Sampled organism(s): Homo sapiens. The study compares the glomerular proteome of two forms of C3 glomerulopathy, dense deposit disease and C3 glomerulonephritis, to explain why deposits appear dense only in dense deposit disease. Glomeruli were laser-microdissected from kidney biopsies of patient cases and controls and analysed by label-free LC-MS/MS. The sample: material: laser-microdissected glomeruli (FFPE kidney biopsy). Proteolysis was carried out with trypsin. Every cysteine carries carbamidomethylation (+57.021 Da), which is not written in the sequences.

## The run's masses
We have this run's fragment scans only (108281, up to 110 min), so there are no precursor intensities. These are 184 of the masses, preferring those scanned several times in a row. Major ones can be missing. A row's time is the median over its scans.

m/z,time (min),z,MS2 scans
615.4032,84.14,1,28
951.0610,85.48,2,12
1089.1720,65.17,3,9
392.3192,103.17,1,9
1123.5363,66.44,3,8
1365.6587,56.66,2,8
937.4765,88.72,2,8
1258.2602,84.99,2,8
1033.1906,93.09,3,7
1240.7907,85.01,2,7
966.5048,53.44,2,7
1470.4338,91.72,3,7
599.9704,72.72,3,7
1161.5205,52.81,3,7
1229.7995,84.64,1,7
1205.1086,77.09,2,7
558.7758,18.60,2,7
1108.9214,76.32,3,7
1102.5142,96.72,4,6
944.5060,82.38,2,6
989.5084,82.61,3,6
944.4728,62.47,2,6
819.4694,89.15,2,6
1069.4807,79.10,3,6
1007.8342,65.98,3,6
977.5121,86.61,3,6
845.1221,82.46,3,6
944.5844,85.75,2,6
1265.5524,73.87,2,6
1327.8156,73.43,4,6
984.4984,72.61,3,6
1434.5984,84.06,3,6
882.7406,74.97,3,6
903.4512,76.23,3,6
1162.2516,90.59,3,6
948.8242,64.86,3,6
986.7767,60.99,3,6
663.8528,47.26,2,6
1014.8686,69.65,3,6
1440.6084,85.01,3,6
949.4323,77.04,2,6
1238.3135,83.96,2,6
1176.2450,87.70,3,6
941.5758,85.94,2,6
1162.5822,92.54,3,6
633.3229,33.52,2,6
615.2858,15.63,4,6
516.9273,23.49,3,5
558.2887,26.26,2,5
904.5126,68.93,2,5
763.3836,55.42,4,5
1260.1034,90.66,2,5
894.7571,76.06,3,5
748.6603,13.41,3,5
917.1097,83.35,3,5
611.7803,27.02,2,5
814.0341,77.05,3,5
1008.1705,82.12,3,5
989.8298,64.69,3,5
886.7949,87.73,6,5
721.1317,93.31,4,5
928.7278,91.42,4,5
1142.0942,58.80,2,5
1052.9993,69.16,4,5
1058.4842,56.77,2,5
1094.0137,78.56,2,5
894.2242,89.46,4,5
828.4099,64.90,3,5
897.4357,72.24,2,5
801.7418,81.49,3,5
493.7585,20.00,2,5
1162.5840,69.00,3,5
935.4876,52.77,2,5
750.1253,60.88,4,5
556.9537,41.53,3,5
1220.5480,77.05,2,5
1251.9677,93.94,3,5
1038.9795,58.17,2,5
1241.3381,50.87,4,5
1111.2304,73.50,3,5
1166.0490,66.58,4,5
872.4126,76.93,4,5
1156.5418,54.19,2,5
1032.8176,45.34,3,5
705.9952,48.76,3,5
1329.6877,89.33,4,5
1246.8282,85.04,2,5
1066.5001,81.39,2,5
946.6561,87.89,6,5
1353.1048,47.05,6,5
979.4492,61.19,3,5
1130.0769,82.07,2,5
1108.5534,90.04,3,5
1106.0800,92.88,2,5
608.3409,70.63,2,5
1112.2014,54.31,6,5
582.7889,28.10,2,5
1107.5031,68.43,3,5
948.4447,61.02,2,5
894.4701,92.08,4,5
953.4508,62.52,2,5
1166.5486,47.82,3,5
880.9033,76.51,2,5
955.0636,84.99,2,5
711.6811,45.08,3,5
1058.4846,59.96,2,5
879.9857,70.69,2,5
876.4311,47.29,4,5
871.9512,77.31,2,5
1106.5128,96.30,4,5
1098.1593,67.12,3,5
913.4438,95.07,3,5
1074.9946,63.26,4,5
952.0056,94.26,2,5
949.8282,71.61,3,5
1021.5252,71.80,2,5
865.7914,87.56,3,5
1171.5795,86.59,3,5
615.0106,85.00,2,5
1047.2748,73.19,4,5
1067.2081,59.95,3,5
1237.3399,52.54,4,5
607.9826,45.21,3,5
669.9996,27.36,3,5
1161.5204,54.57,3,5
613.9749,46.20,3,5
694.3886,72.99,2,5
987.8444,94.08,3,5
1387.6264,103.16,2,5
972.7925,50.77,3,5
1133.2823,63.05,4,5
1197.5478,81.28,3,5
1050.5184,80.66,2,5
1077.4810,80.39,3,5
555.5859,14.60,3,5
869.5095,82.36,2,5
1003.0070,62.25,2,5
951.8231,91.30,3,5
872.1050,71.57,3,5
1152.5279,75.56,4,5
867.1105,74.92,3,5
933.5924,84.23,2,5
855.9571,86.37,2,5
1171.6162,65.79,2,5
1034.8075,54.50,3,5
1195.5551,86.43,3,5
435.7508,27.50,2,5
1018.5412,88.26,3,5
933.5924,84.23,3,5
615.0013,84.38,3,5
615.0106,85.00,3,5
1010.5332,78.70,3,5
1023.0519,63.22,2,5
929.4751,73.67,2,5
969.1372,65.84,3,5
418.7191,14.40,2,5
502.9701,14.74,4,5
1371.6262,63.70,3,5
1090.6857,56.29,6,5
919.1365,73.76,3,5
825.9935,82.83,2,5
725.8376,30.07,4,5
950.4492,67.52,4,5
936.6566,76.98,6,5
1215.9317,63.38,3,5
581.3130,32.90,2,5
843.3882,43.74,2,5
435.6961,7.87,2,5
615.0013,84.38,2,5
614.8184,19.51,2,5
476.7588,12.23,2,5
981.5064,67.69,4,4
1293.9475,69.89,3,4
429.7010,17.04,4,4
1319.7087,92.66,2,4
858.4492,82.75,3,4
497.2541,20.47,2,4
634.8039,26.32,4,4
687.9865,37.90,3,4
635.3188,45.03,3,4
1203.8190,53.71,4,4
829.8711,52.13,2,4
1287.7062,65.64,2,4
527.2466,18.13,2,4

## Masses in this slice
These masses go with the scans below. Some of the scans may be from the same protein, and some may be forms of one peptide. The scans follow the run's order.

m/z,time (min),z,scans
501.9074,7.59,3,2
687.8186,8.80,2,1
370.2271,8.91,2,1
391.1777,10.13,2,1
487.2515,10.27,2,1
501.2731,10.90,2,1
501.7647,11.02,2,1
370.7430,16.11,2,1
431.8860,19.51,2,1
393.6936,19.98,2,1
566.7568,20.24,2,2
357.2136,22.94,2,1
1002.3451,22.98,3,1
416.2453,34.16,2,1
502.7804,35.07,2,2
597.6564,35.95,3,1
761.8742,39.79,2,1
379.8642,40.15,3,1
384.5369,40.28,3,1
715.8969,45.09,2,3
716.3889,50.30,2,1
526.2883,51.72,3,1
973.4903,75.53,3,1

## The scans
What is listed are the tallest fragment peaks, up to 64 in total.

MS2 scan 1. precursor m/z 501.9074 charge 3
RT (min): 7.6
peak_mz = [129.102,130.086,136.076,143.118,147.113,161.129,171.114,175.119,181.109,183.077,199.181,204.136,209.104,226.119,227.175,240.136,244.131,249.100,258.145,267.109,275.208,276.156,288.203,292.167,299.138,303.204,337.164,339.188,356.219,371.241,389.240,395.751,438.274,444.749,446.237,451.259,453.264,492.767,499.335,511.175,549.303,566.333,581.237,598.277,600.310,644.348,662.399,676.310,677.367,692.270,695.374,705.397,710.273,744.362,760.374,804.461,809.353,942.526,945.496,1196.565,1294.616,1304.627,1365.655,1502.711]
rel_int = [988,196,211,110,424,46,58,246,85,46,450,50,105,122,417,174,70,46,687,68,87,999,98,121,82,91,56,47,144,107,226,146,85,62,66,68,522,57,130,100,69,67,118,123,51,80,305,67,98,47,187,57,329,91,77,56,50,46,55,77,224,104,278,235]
Annotation:
147.113 y(1) +K
275.208 y(2) +K
438.274 y(3) +Y
566.333 y(4) +Q
695.374 y(5) +E
1304.627 y(10)
337.164 b(3) +AQH
581.237 b(5) +ED
710.273 b(6) +Q[+0.9840]
809.353 b(7) +V
129.102 y(1)-H2O
130.086 y(1)-NH3
549.303 y(4)-NH3
677.367 y(5)-H2O
339.188 y(5)-H2O++
183.077 b(2)-NH3
692.270 b(6)-H2O
136.076 Y immonium
Peptide call: AQHEDQ[+0.9840]VEQYKK (secure, 99%)
Source protein: Prelamin-A/C (LMNA, P02545)

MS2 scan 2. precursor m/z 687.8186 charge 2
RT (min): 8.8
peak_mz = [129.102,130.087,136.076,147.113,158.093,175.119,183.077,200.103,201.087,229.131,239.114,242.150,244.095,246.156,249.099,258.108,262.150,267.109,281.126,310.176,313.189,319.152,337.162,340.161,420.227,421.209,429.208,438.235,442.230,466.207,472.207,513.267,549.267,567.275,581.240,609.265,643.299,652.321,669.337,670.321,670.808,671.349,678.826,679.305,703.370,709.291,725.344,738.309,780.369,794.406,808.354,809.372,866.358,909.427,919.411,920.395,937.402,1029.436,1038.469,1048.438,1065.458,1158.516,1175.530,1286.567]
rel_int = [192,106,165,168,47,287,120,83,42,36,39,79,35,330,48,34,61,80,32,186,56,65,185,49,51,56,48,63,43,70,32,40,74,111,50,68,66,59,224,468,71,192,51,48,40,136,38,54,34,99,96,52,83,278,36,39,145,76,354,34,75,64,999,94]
Against scan 1, the neutral mass is about 129.08 Da lighter. The peaks in common include scan 1's b(3), b(5) and y(1). Moved by the same mass: that scan's y(10) to 1175.530 (y(9) here).
Annotation:
147.113 y(1) +K
310.176 y(2) +Y
438.235 y(3) +Q
567.275 y(4) +E
794.406 y(6) +QV
909.427 y(7) +D
1038.469 y(8) +E
1175.530 y(9) +H
200.103 b(2) +AQ
337.162 b(3) +H
466.207 b(4) +E
581.240 b(5) +D
709.291 b(6) +Q
808.354 b(7) +V
937.402 b(8) +E
1065.458 b(9) +Q
129.102 y(1)-H2O
130.087 y(1)-NH3
420.227 y(3)-H2O
421.209 y(3)-NH3
549.267 y(4)-H2O
1158.516 y(9)-NH3
1286.567 y(10)-NH3
643.299 y(10)-H2O++
183.077 b(2)-NH3
319.152 b(3)-H2O
1048.438 b(9)-NH3
679.305 prec-NH3++
239.114 internal HE-CO
244.095 internal DQ
249.099 internal HE-H2O
258.108 internal EQ
267.109 internal HE
472.207 internal EDQV
136.076 Y immonium
Peptide call: AQHEDQVEQYK (secure, 99%)
Source protein: Prelamin-A/C (LMNA, P02545)

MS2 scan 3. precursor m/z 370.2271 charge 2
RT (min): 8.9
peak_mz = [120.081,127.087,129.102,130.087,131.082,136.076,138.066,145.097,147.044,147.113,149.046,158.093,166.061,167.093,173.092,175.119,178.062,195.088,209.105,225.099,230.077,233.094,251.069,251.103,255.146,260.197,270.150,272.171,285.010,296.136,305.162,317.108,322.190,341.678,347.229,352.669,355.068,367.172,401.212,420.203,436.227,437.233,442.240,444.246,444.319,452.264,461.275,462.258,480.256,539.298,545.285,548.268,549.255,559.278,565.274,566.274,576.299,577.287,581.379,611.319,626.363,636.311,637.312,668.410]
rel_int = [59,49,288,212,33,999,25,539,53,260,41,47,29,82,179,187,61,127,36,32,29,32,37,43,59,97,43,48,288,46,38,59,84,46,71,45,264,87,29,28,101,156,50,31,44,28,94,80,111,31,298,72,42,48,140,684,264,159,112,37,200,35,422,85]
Annotation:
147.113 y(1) +K
260.197 y(2) +I
444.319 y(4) +AL
581.379 y(5) +H
668.410 y(6) +S
296.136 b(3) +ASH
367.172 b(4) +A
480.256 b(5) +L
129.102 y(1)-H2O
130.087 y(1)-NH3
131.082 a(2)
452.264 a(5)
Peptide call: ASHALIK (probable, 90%)
Source protein: Unconventional myosin-Ib (MYO1B, O43795)

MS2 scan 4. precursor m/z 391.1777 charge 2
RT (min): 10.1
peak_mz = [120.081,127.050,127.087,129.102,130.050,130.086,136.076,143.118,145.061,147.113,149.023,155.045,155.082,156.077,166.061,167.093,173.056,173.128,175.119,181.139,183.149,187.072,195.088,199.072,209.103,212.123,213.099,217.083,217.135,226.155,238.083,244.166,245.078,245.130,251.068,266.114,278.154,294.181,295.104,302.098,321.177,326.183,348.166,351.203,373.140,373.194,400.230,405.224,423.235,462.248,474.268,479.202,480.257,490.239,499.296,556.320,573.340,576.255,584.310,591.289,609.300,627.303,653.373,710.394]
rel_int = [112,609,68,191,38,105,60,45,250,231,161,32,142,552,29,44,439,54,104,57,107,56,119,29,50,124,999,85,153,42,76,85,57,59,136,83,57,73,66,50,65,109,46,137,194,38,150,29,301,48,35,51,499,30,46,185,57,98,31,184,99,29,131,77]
Annotation:
175.119 y(1) +R
423.235 y(3) +TF
480.257 y(4) +G
187.072 b(2) +EG
302.098 b(3) +D
405.224 y(3)-H2O
462.248 y(4)-H2O
120.081 F immonium
Peptide call: EGDGTFR (favoured, 75%)
Source protein: Isoform 4 of Endophilin-A3 (SH3GL3, Q99963-4), if the peptide is right

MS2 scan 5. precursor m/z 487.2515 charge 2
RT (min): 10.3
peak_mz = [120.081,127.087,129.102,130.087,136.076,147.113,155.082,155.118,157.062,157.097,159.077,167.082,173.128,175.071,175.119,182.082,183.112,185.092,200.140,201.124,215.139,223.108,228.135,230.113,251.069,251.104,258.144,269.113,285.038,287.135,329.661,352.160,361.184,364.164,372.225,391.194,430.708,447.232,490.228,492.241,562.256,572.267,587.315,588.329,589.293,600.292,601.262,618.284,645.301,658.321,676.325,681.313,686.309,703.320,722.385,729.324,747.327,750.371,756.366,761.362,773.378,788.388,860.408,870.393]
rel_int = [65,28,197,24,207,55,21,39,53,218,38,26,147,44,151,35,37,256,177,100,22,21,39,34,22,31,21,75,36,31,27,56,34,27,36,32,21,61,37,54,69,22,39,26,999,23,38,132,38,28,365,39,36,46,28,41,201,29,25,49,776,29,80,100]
Annotation:
175.119 y(1) +R
391.194 y(3) +SQ[+0.9840]
492.241 y(4) +T
589.293 y(5) +P
676.325 y(6) +S
773.378 y(7) +P
860.408 y(8) +S
430.708 y(8)++
201.124 b(2) +LS
287.135 y(2)-NH3
572.267 y(5)-NH3
658.321 y(6)-H2O
329.661 y(6)-H2O++
183.112 b(2)-H2O
173.128 a(2)
157.097 internal SP-CO
167.082 internal SP-H2O
185.092 internal SP
Peptide call: LSPSPTSQ[+0.9840]R (secure, 99%)
Source protein: Prelamin-A/C (LMNA, P02545)

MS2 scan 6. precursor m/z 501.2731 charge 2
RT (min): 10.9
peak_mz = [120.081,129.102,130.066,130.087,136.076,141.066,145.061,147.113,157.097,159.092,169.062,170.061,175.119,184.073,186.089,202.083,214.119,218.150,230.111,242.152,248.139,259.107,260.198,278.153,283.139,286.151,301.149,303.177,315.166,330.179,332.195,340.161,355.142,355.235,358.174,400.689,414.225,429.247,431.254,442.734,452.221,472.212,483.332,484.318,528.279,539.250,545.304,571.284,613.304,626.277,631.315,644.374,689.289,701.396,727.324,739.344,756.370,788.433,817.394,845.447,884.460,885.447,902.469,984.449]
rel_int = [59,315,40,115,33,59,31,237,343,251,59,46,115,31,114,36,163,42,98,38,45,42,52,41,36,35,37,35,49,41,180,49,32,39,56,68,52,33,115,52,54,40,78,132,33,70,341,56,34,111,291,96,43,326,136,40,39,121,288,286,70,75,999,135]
Annotation:
147.113 y(1) +K
218.150 y(2) +A
332.195 y(3) +N
545.304 y(5) +NV
644.374 y(6) +V
701.396 y(7) +G
788.433 y(8) +S
845.447 y(9) +G
902.469 y(10) +G
157.097 b(2) +VG
214.119 b(3) +G
301.149 b(4) +S
358.174 b(5) +G
571.284 b(7) +VN
130.087 y(1)-NH3
315.166 y(3)-NH3
528.279 y(5)-NH3
414.225 y(9)-H2O++
884.460 y(10)-H2O
885.447 y(10)-NH3
442.734 y(10)-H2O++
283.139 b(4)-H2O
340.161 b(5)-H2O
129.102 a(2)
330.179 a(5)
145.061 internal GS
184.073 internal GGS-H2O
186.089 internal NA
202.083 internal GGS
259.107 internal GGSG
Peptide call: VGGSGVNVNAK (secure, 99%)
Source protein: Neuroblast differentiation-associated protein AHNAK (AHNAK, Q09666)

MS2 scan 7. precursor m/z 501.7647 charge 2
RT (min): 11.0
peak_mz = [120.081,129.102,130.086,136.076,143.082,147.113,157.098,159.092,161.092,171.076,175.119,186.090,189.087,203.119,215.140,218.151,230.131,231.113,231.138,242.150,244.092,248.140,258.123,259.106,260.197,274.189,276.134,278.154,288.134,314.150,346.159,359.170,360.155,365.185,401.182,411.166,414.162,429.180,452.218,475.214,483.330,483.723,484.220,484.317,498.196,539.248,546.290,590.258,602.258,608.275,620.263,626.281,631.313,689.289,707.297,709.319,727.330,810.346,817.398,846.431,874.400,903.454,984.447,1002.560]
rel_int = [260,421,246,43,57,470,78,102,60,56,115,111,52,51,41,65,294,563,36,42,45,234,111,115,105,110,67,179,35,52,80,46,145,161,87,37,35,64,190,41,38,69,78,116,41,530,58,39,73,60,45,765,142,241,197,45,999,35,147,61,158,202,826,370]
Annotation:
147.113 y(1) +K
218.151 y(2) +A
546.290 y(5) +N[+0.9840]VN
846.431 y(9)
903.454 y(10) +G
157.098 b(2) +VG
130.086 y(1)-NH3
129.102 a(2)
Peptide call: VGGSGVN[+0.9840]VNAK (uncertain, 50%); or VGGSGVNVN[+0.9840]AK (outside chance, 25%)
Source protein: Neuroblast differentiation-associated protein AHNAK (AHNAK, Q09666), if the peptide is right

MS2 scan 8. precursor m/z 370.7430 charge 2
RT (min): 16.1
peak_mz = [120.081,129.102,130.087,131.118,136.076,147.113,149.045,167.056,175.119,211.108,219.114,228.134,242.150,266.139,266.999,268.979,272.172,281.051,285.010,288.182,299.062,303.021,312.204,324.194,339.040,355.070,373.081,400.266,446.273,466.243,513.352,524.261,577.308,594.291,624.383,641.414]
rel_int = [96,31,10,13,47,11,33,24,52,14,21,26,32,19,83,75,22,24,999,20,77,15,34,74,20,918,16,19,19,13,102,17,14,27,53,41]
Annotation:
175.119 y(1) +R
272.172 y(2) +P
400.266 y(3) +K
513.352 y(4) +L
641.414 y(6) +GA
228.134 b(3) +VGA
624.383 y(6)-NH3
129.102 a(2)
Peptide call: VGALKPR (favoured, 80%)
Source protein: Protein transport protein Sec24A (SEC24A, O95486), if the peptide is right

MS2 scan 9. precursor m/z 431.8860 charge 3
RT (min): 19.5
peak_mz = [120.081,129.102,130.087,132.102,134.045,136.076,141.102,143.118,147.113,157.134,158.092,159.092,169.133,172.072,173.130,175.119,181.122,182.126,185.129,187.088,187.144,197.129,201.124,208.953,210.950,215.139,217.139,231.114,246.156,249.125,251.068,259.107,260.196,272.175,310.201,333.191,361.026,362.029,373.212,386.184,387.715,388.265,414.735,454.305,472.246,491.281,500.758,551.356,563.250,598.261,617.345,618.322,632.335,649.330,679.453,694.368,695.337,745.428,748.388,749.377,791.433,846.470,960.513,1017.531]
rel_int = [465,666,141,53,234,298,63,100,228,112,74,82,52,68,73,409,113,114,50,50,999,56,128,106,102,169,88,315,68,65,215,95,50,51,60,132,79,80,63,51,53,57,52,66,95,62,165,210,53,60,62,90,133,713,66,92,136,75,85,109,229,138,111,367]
Annotation:
175.119 y(1) +R
246.156 y(2) +A
388.265 y(3) +K[+14.0157]
632.335 y(5) +ED
745.428 y(6) +L
373.212 y(6)++
846.470 y(7) +T
960.513 y(8) +N
1017.531 y(9) +G
158.092 y(1)-NH3
414.735 y(7)-H2O++
472.246 y(8)-NH3++
500.758 y(9)-NH3++
259.107 b(2)-H2O
249.125 a(2)
120.081 F immonium
Peptide call: EFGNTLEDK[+14.0157]AR (probable, 85%)
Source protein: Apolipoprotein C-I (APOC1, P02654)

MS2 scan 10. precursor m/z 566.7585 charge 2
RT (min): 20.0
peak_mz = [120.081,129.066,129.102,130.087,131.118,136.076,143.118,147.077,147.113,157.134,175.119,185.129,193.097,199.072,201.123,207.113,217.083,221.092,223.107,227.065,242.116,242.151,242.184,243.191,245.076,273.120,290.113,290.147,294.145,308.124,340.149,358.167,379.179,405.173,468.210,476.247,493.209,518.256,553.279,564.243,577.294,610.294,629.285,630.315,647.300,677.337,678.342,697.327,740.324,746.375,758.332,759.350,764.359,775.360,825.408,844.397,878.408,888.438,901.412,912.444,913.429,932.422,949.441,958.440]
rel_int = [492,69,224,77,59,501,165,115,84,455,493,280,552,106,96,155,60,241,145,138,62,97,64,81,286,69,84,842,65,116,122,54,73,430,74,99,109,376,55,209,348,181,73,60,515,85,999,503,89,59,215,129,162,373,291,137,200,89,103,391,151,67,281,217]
Annotation:
175.119 y(1) +R
290.147 y(2) +D
405.173 y(3) +N[+0.9840]
518.256 y(4) +L
647.300 y(5) +E
775.360 y(6) +Q
888.438 y(7) +L
245.076 b(2) +ED
273.120 y(2)-NH3
629.285 y(5)-H2O
758.332 y(6)-NH3
379.179 y(6)-H2O++
227.065 b(2)-H2O
340.149 b(3)-H2O
468.210 b(4)-H2O
217.083 a(2)
Peptide call: EDLQELN[+0.9840]DR (secure, 99%)
Source protein: Prelamin-A/C (LMNA, P02545)

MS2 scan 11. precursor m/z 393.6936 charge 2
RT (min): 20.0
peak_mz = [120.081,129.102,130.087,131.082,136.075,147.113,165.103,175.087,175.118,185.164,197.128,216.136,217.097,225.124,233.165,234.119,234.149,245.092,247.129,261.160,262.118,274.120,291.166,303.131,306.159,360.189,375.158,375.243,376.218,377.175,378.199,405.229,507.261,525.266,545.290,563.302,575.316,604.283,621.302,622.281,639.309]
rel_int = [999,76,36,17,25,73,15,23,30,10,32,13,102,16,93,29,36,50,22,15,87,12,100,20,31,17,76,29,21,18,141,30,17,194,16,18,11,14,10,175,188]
Annotation:
147.113 y(1) +K
291.166 y(3) +GS
378.199 y(4) +S
525.266 y(5) +F
639.309 y(6) +N
262.118 b(2) +FN
129.102 y(1)-H2O
130.087 y(1)-NH3
216.136 y(2)-H2O
360.189 y(4)-H2O
621.302 y(6)-H2O
622.281 y(6)-NH3
245.092 b(2)-NH3
120.081 F immonium
Peptide call: FNFSGSK (secure, 99%)
Source protein: Neuroblast differentiation-associated protein AHNAK (AHNAK, Q09666)

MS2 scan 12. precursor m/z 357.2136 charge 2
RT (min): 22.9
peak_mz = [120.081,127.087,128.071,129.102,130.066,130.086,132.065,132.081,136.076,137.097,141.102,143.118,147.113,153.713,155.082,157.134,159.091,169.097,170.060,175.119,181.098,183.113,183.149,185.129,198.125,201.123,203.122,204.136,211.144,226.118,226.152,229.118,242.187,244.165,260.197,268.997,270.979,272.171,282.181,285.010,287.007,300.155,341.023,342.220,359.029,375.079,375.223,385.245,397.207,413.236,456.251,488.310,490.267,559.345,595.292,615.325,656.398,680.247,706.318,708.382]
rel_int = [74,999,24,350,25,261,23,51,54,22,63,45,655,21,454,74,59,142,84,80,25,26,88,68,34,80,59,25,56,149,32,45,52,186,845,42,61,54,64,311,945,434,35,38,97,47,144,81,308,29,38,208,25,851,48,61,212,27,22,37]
Annotation:
147.113 y(1) +K
260.197 y(2) +I
375.223 y(3) +D
488.310 y(4) +L
559.345 y(5) +A
656.398 y(6) +P
155.082 b(2) +GP
226.118 b(3) +A
129.102 y(1)-H2O
130.086 y(1)-NH3
242.187 y(2)-H2O
127.087 a(2)
198.125 a(3)
141.102 internal PA-CO
157.134 internal AL-CO
169.097 internal PA
185.129 internal AL
201.123 internal LD-CO
229.118 internal LD
282.181 internal PAL
300.155 internal ALD
397.207 internal PALD
Peptide call: GPALDIK (secure, 99%)
Source protein: Neuroblast differentiation-associated protein AHNAK (AHNAK, Q09666)

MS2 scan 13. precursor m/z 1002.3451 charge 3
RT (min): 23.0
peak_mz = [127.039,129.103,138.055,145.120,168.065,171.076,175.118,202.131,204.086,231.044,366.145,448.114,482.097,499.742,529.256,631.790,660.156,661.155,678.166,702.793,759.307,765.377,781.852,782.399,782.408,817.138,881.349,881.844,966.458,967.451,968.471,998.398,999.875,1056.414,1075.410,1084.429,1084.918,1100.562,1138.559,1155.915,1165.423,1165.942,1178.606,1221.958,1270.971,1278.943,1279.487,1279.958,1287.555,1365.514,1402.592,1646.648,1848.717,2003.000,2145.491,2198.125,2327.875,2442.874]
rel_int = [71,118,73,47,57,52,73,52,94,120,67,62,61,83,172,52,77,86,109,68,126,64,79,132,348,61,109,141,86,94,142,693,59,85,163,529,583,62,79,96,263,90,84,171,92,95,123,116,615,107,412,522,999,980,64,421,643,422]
Annotation:
175.118 y(1) +R
529.256 y(4) +PPC
782.408 y(6) +PR
499.742 y(8)++ +SE
1287.555 y(10) +CE
1402.592 y(11) +D
759.307 y(12)++ +D
1646.648 y(13) +E
881.349 y(14)++ +D
1848.717 y(15) +S
998.398 y(16)++ +F
1084.429 y(18)++ +GD
2327.875 y(19) +C
2442.874 y(20) +D
1221.958 y(20)++
448.114 b(4)
678.166 b(6) +N[+0.9840]D
765.377 y(6)-NH3
1075.410 y(18)-H2O++
1155.915 y(19)-NH3++
1270.971 y(21)-NH3++
660.156 b(6)-H2O
881.844 y(14)++ isotope
Peptide call: CN[+0.9840]GDN[+0.9840]DCGDFSDEDDCESEPRPPCR (probable, 95%)
Source protein: Complement component C9 (C9, P02748)

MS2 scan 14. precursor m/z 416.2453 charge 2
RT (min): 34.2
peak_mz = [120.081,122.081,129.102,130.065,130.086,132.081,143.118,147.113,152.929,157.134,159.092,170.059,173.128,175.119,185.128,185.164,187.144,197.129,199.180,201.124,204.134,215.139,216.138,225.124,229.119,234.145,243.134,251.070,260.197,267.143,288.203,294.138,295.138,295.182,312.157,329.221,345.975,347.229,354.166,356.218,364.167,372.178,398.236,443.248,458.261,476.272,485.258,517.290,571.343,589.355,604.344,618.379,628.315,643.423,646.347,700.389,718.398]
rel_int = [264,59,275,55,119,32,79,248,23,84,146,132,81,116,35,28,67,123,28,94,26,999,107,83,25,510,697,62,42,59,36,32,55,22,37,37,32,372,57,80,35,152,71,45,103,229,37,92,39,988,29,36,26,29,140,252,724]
Annotation:
147.113 y(1) +K
234.145 y(2) +S
347.229 y(3) +L
476.272 y(4) +E
589.355 y(5) +L
295.182 y(5)++
718.398 y(6) +Q[+0.9840]
243.134 b(2) +LQ[+0.9840]
356.218 b(3) +L
485.258 b(4) +E
129.102 y(1)-H2O
130.086 y(1)-NH3
329.221 y(3)-H2O
458.261 y(4)-H2O
571.343 y(5)-H2O
700.389 y(6)-H2O
225.124 b(2)-H2O
215.139 a(2)
173.128 internal LS-CO
201.124 internal LS
354.166 internal Q[+0.9840]LE-H2O
372.178 internal Q[+0.9840]LE
443.248 internal LELS
Peptide call: LQ[+0.9840]LELSK (secure, 99%)
Source protein: Prelamin-A/C (LMNA, P02545) (or a close relative)

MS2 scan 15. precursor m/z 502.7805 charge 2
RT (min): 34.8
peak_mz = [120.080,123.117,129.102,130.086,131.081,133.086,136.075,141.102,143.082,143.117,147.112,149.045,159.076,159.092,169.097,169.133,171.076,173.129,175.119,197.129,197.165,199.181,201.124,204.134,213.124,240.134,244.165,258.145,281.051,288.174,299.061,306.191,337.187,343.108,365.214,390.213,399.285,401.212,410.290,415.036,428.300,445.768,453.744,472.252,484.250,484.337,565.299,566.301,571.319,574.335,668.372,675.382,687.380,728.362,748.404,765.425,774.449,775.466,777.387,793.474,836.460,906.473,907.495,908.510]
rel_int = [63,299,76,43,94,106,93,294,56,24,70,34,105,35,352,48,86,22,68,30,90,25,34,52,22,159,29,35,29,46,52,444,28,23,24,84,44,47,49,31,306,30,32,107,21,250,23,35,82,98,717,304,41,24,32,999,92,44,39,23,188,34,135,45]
Annotation:
175.119 y(1) +R
401.212 y(3) +PE
472.252 y(4) +A
571.319 y(5) +V
668.372 y(6) +P
765.425 y(7) +P
836.460 y(8) +A
907.495 y(9) +A
169.097 b(2) +PA
240.134 b(3) +A
337.187 b(4) +P
748.404 y(7)-NH3
141.102 a(2)
143.082 internal AA
169.133 internal PV-CO
197.129 internal PV
Peptide call: PAAPPVAPER (secure, 99%)
Source protein: Reticulon-4 (RTN4, Q9NQC3)

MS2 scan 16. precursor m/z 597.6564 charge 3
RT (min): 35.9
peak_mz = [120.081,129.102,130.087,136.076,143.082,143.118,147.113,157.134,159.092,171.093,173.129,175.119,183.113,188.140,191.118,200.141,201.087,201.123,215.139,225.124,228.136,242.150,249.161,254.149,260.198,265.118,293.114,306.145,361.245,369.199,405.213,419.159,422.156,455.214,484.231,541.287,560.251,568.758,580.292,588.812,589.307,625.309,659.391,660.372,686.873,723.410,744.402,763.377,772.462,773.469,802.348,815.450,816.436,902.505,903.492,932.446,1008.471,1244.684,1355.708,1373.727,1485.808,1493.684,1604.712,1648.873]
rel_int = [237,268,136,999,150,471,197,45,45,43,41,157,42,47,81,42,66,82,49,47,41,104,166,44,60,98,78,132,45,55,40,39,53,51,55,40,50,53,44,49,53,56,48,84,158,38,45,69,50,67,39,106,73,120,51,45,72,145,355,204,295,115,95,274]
Annotation:
147.113 y(1) +K
260.198 y(2) +L
361.245 y(3) +T
815.450 y(7)
1244.684 y(11)
686.873 y(12)++ +Q
1485.808 y(13) +L
1648.873 y(14) +Y
143.082 b(2) +AA
306.145 b(3) +Y
129.102 y(1)-H2O
130.087 y(1)-NH3
1355.708 y(12)-NH3
816.436 y(14)-NH3++
200.141 internal GK[+14.0157]
215.139 internal TL
242.150 internal LQ
405.213 internal YLQ
455.214 internal PLDE
136.076 Y immonium
Peptide call: AAYLQETGK[+14.0157]PLDETLK (favoured, 70%); or AAYLQE[+14.0157]TGKPLDETLK (outside chance, 20%)
Source protein: Annexin A1 (ANXA1, P04083)

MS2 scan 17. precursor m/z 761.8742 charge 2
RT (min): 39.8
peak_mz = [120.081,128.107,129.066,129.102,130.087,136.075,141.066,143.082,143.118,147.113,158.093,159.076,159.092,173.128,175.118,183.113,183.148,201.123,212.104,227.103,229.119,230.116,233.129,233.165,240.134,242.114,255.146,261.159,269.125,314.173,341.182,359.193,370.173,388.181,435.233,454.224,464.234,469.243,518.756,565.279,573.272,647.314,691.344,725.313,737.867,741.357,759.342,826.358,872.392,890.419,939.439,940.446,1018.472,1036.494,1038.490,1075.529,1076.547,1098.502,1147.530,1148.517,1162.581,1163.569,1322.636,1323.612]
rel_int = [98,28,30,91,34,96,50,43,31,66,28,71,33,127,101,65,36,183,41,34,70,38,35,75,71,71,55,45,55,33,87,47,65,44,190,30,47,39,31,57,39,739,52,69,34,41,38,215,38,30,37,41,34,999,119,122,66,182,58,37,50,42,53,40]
Annotation:
147.113 y(1) +K
464.234 y(3) +WM
565.279 y(4) +T
725.313 y(5) +C
826.358 y(6) +T
939.439 y(7) +I
1036.494 y(8) +P
518.756 y(8)++
1322.636 y(11) +GTQ
201.123 b(2) +VT
359.193 b(4) +GT
129.102 y(1)-H2O
130.087 y(1)-NH3
1018.472 y(8)-H2O
1147.530 y(9)-NH3
183.113 b(2)-H2O
240.134 b(3)-H2O
341.182 b(4)-H2O
469.243 b(5)-H2O
940.446 b(9)-H2O
173.128 a(2)
141.066 internal TG-H2O
159.076 internal TG
212.104 internal TQ-H2O
230.116 internal TQ
388.181 internal TGTQ
573.272 internal PITCT
159.092 W immonium
Peptide call: VTGTQPITCTWMK (secure, 99%)
Source protein: Myosin light chain kinase, smooth muscle (MYLK, Q15746)

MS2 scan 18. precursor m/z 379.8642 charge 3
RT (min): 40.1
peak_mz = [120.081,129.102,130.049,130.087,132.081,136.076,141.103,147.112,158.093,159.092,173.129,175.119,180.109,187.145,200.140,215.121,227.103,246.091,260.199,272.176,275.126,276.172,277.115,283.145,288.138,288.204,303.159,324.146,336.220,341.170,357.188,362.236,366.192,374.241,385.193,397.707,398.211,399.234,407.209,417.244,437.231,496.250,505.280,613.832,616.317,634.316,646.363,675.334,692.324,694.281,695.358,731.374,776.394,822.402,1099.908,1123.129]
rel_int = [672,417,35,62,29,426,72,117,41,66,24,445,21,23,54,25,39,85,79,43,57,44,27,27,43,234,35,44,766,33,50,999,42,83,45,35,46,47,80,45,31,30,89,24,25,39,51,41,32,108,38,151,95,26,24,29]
Annotation:
147.112 y(1) +K
260.199 y(2) +I
374.241 y(3) +N
505.280 y(4) +M
634.316 y(5) +E
731.374 y(6) +P
366.192 y(6)++
276.172 b(2) +FK
407.209 b(3) +M
496.250 b(8)++
129.102 y(1)-H2O
130.087 y(1)-NH3
616.317 y(5)-H2O
357.188 y(6)-H2O++
120.081 F immonium
Peptide call: FKMPEMNIK (secure, 99%)
Source protein: Neuroblast differentiation-associated protein AHNAK (AHNAK, Q09666)

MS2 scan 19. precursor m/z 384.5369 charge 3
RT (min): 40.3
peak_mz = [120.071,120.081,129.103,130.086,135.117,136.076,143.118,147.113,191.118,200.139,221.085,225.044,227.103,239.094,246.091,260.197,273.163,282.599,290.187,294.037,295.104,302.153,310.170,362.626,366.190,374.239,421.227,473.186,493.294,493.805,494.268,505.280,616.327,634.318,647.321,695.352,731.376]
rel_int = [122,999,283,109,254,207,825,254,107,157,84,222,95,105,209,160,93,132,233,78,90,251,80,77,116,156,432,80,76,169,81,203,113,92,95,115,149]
Against scan 18, this peptide measures about 14.02 Da heavier. Shared peaks include that scan's y(1), y(2), y(3), y(4), y(5), y(6) and y(6)++. Moved by the same mass: that scan's b(2) to 290.187, b(3) to 421.227.
Annotation:
147.113 y(1) +K
260.197 y(2) +I
374.239 y(3) +N
505.280 y(4) +M
634.318 y(5) +E
731.376 y(6) +P
366.190 y(6)++
290.187 b(2) +FK[+14.0157]
421.227 b(3) +M
647.321 b(5) +PE
129.103 y(1)-H2O
130.086 y(1)-NH3
273.163 b(2)-NH3
227.103 internal PE
246.091 internal MN
120.081 F immonium
Peptide call: FK[+14.0157]MPEMNIK (probable, 85%)
Source protein: Neuroblast differentiation-associated protein AHNAK (AHNAK, Q09666)

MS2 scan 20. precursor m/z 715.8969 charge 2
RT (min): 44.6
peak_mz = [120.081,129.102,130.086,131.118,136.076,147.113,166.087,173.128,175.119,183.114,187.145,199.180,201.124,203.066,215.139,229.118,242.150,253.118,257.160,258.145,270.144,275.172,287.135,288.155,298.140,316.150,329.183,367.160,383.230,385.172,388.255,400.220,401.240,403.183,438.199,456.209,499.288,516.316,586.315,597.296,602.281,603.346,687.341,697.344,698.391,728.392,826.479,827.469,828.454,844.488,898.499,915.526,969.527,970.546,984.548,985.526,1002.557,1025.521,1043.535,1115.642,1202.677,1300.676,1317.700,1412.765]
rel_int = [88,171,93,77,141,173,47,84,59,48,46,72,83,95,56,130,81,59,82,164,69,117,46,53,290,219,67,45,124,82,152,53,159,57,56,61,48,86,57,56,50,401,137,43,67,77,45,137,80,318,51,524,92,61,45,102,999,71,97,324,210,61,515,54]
Annotation:
147.113 y(1) +K
275.172 y(2) +Q
388.255 y(3) +L
516.316 y(4) +Q
603.346 y(5) +S
844.488 y(7) +QL
915.526 y(8) +A
1002.557 y(9) +S
1115.642 y(10) +L
1202.677 y(11) +S
1317.700 y(12) +D
229.118 b(2) +ID
316.150 b(3) +S
1043.535 b(10)
129.102 y(1)-H2O
130.086 y(1)-NH3
257.160 y(2)-H2O
258.145 y(2)-NH3
499.288 y(4)-NH3
586.315 y(5)-NH3
826.479 y(7)-H2O
827.469 y(7)-NH3
898.499 y(8)-NH3
984.548 y(9)-H2O
985.526 y(9)-NH3
1300.676 y(12)-NH3
298.140 b(3)-H2O
697.344 b(7)-H2O
1025.521 b(10)-H2O
201.124 a(2)
288.155 a(3)
203.066 internal DS
242.150 internal QL
287.135 internal SAQ
329.183 internal QLS
400.220 internal LSAQ
403.183 internal DSLS
Peptide call: IDSLSAQLSQLQK (secure, 99%)
Source protein: Prelamin-A/C (LMNA, P02545)

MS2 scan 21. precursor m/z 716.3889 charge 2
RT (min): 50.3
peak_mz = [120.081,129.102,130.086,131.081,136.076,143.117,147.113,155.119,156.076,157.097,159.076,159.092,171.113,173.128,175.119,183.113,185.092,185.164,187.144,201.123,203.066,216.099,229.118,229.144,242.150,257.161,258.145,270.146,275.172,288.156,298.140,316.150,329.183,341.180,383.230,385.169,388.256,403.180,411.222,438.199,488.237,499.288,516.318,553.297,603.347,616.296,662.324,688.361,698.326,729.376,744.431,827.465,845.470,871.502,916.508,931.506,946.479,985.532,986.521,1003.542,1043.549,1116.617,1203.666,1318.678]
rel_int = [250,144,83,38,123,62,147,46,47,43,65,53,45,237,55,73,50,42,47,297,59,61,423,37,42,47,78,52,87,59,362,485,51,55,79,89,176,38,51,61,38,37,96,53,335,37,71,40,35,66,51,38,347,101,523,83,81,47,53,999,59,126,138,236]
Compared with scan 20, this peptide measures about 0.98 Da heavier. Shared peaks include scan 20's b(2), b(3), y(1), y(2), y(3), y(4) and y(5). Shifted by that mass: scan 20's y(7) to 845.470, y(8) to 916.508, y(9) to 1003.542, y(10) to 1116.617, y(11) to 1203.666.
Annotation:
147.113 y(1) +K
275.172 y(2) +Q
388.256 y(3) +L
516.318 y(4) +Q
603.347 y(5) +S
845.470 y(7) +Q[+0.9840]L
916.508 y(8) +A
1003.542 y(9) +S
1116.617 y(10) +L
1203.666 y(11) +S
1318.678 y(12) +D
229.118 b(2) +ID
316.150 b(3) +S
129.102 y(1)-H2O
130.086 y(1)-NH3
257.161 y(2)-H2O
258.145 y(2)-NH3
499.288 y(4)-NH3
827.465 y(7)-H2O
985.532 y(9)-H2O
986.521 y(9)-NH3
298.140 b(3)-H2O
411.222 b(4)-H2O
201.123 a(2)
288.156 a(3)
131.081 internal SA-CO
159.076 internal SA
203.066 internal DS
216.099 internal SQ
242.150 internal QL
329.183 internal LSQ
403.180 internal DSLS
Peptide call: IDSLSAQ[+0.9840]LSQLQK (secure, 98%)
Source protein: Prelamin-A/C (LMNA, P02545)

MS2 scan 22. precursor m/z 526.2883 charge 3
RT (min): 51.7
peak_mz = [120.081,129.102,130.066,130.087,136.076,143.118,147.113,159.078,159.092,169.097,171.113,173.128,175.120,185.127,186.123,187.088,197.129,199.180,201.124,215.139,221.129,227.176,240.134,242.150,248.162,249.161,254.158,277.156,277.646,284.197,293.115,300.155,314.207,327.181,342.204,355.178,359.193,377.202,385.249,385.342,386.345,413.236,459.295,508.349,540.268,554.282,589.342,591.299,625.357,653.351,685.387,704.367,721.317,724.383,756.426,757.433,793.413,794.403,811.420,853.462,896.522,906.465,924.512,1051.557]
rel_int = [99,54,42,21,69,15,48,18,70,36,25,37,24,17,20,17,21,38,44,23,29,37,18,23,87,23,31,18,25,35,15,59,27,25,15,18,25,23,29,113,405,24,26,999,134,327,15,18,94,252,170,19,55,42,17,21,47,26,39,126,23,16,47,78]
Annotation:
147.113 y(1) +K
248.162 y(2) +T
377.202 y(3) +E
540.268 y(4) +Y
853.462 y(7) +SLI
254.158 b(2) +RP
554.282 b(4) +WN
277.646 b(4)++
653.351 b(5) +V
327.181 b(5)++
724.383 b(6) +A
811.420 b(7) +S
924.512 b(8) +L
129.102 y(1)-H2O
130.087 y(1)-NH3
359.193 y(3)-H2O
793.413 b(7)-H2O
794.403 b(7)-NH3
625.357 a(5)
314.207 internal SLI
136.076 Y immonium
159.092 W immonium
Peptide call: RPWNVASLIYETK (secure, 99%)
Source protein: Complement component C9 (C9, P02748)

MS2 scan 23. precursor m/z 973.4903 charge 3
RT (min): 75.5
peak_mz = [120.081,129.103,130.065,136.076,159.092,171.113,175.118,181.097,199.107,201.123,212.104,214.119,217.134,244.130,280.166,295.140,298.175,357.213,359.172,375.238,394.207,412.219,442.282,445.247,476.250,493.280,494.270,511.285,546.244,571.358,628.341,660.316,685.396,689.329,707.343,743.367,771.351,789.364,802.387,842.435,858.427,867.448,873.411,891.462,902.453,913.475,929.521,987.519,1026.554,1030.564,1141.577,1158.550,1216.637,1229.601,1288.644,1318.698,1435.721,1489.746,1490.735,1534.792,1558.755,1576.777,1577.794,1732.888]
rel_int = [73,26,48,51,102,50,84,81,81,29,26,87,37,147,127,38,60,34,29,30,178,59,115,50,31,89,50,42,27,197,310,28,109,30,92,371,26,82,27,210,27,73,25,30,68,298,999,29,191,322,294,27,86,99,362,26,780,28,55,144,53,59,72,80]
Annotation:
175.118 y(1) +R
375.238 y(3) +TV
571.358 y(5) +PV
685.396 y(6) +N
929.521 y(8) +PF
1030.564 y(9) +T
1216.637 y(10) +W
1489.746 y(13) +N[+0.9840]GT
1576.777 y(14) +S
244.130 b(3) +SGV
357.213 b(4) +I
660.316 b(7) +SDT
789.364 b(8) +E
902.453 b(9) +L
1158.550 b(11) +QQ
1229.601 b(12) +A
1558.755 y(14)-H2O
771.351 b(8)-H2O
280.166 internal PVT-H2O
298.175 internal PVT
359.172 internal PFN
412.219 internal NPVT
120.081 F immonium
159.092 W immonium
Peptide call: SGVISDTELQQALSN[+0.9840]GTWTPFNPVTVR (uncertain, 40%)
Source protein: Programmed cell death protein 6 (PDCD6, O75340), if the peptide is right

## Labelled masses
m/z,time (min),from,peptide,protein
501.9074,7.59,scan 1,AQHEDQ[+0.9840]VEQYKK,LMNA
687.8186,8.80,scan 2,AQHEDQVEQYK,LMNA
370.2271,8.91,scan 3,ASHALIK,MYO1B
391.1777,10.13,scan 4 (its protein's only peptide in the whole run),EGDGTFR (uncertain),"SH3GL3, if the peptide is right (rests on one peptide)"
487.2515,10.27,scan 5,LSPSPTSQ[+0.9840]R,LMNA
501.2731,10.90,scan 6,VGGSGVNVNAK,AHNAK
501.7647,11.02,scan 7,VGGSGVN[+0.9840]VNAK (only a guess),"AHNAK, if the peptide is right"
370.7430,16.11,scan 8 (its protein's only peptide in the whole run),VGALKPR (uncertain),"SEC24A, if the peptide is right (rests on one peptide)"
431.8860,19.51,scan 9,EFGNTLEDK[+14.0157]AR,APOC1
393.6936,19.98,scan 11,FNFSGSK,AHNAK
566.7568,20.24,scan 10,EDLQELN[+0.9840]DR,LMNA
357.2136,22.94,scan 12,GPALDIK,AHNAK
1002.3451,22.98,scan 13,CN[+0.9840]GDN[+0.9840]DCGDFSDEDDCESEPRPPCR,C9
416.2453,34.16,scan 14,LQ[+0.9840]LELSK,LMNA (or a close relative)
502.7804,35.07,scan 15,PAAPPVAPER,RTN4
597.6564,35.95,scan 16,AAYLQETGK[+14.0157]PLDETLK (site uncertain),ANXA1
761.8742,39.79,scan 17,VTGTQPITCTWMK,MYLK
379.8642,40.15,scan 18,FKMPEMNIK,AHNAK
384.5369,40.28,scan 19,FK[+14.0157]MPEMNIK,AHNAK
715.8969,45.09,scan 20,IDSLSAQLSQLQK,LMNA
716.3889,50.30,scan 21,IDSLSAQ[+0.9840]LSQLQK,LMNA
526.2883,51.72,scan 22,RPWNVASLIYETK,C9
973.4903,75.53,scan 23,SGVISDTELQQALSN[+0.9840]GTWTPFNPVTVR (only a guess),"PDCD6, if the peptide is right"

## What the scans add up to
- Scans 1, 2, 5, 10, 14, 20 and 21: 6 peptides of Prelamin-A/C (LMNA, P02545). These scans cover residues 33-41, 102-108, 250-261, 299-311 and 389-397 of its 664 residues. 1 of the peptides could also come from a close relative.
- Scans 6, 11, 12, 18 and 19: 4 peptides of Neuroblast differentiation-associated protein AHNAK (AHNAK, Q09666). These scans cover residues 253-263, 806-814, 3250-3256 and 3357-3363 of its 5890 residues. Scan 7 may belong here too.
- Scans 13 and 22: 2 peptides of Complement component C9 (C9, P02748). These scans cover residues 119-143 and 195-207 of its 559 residues.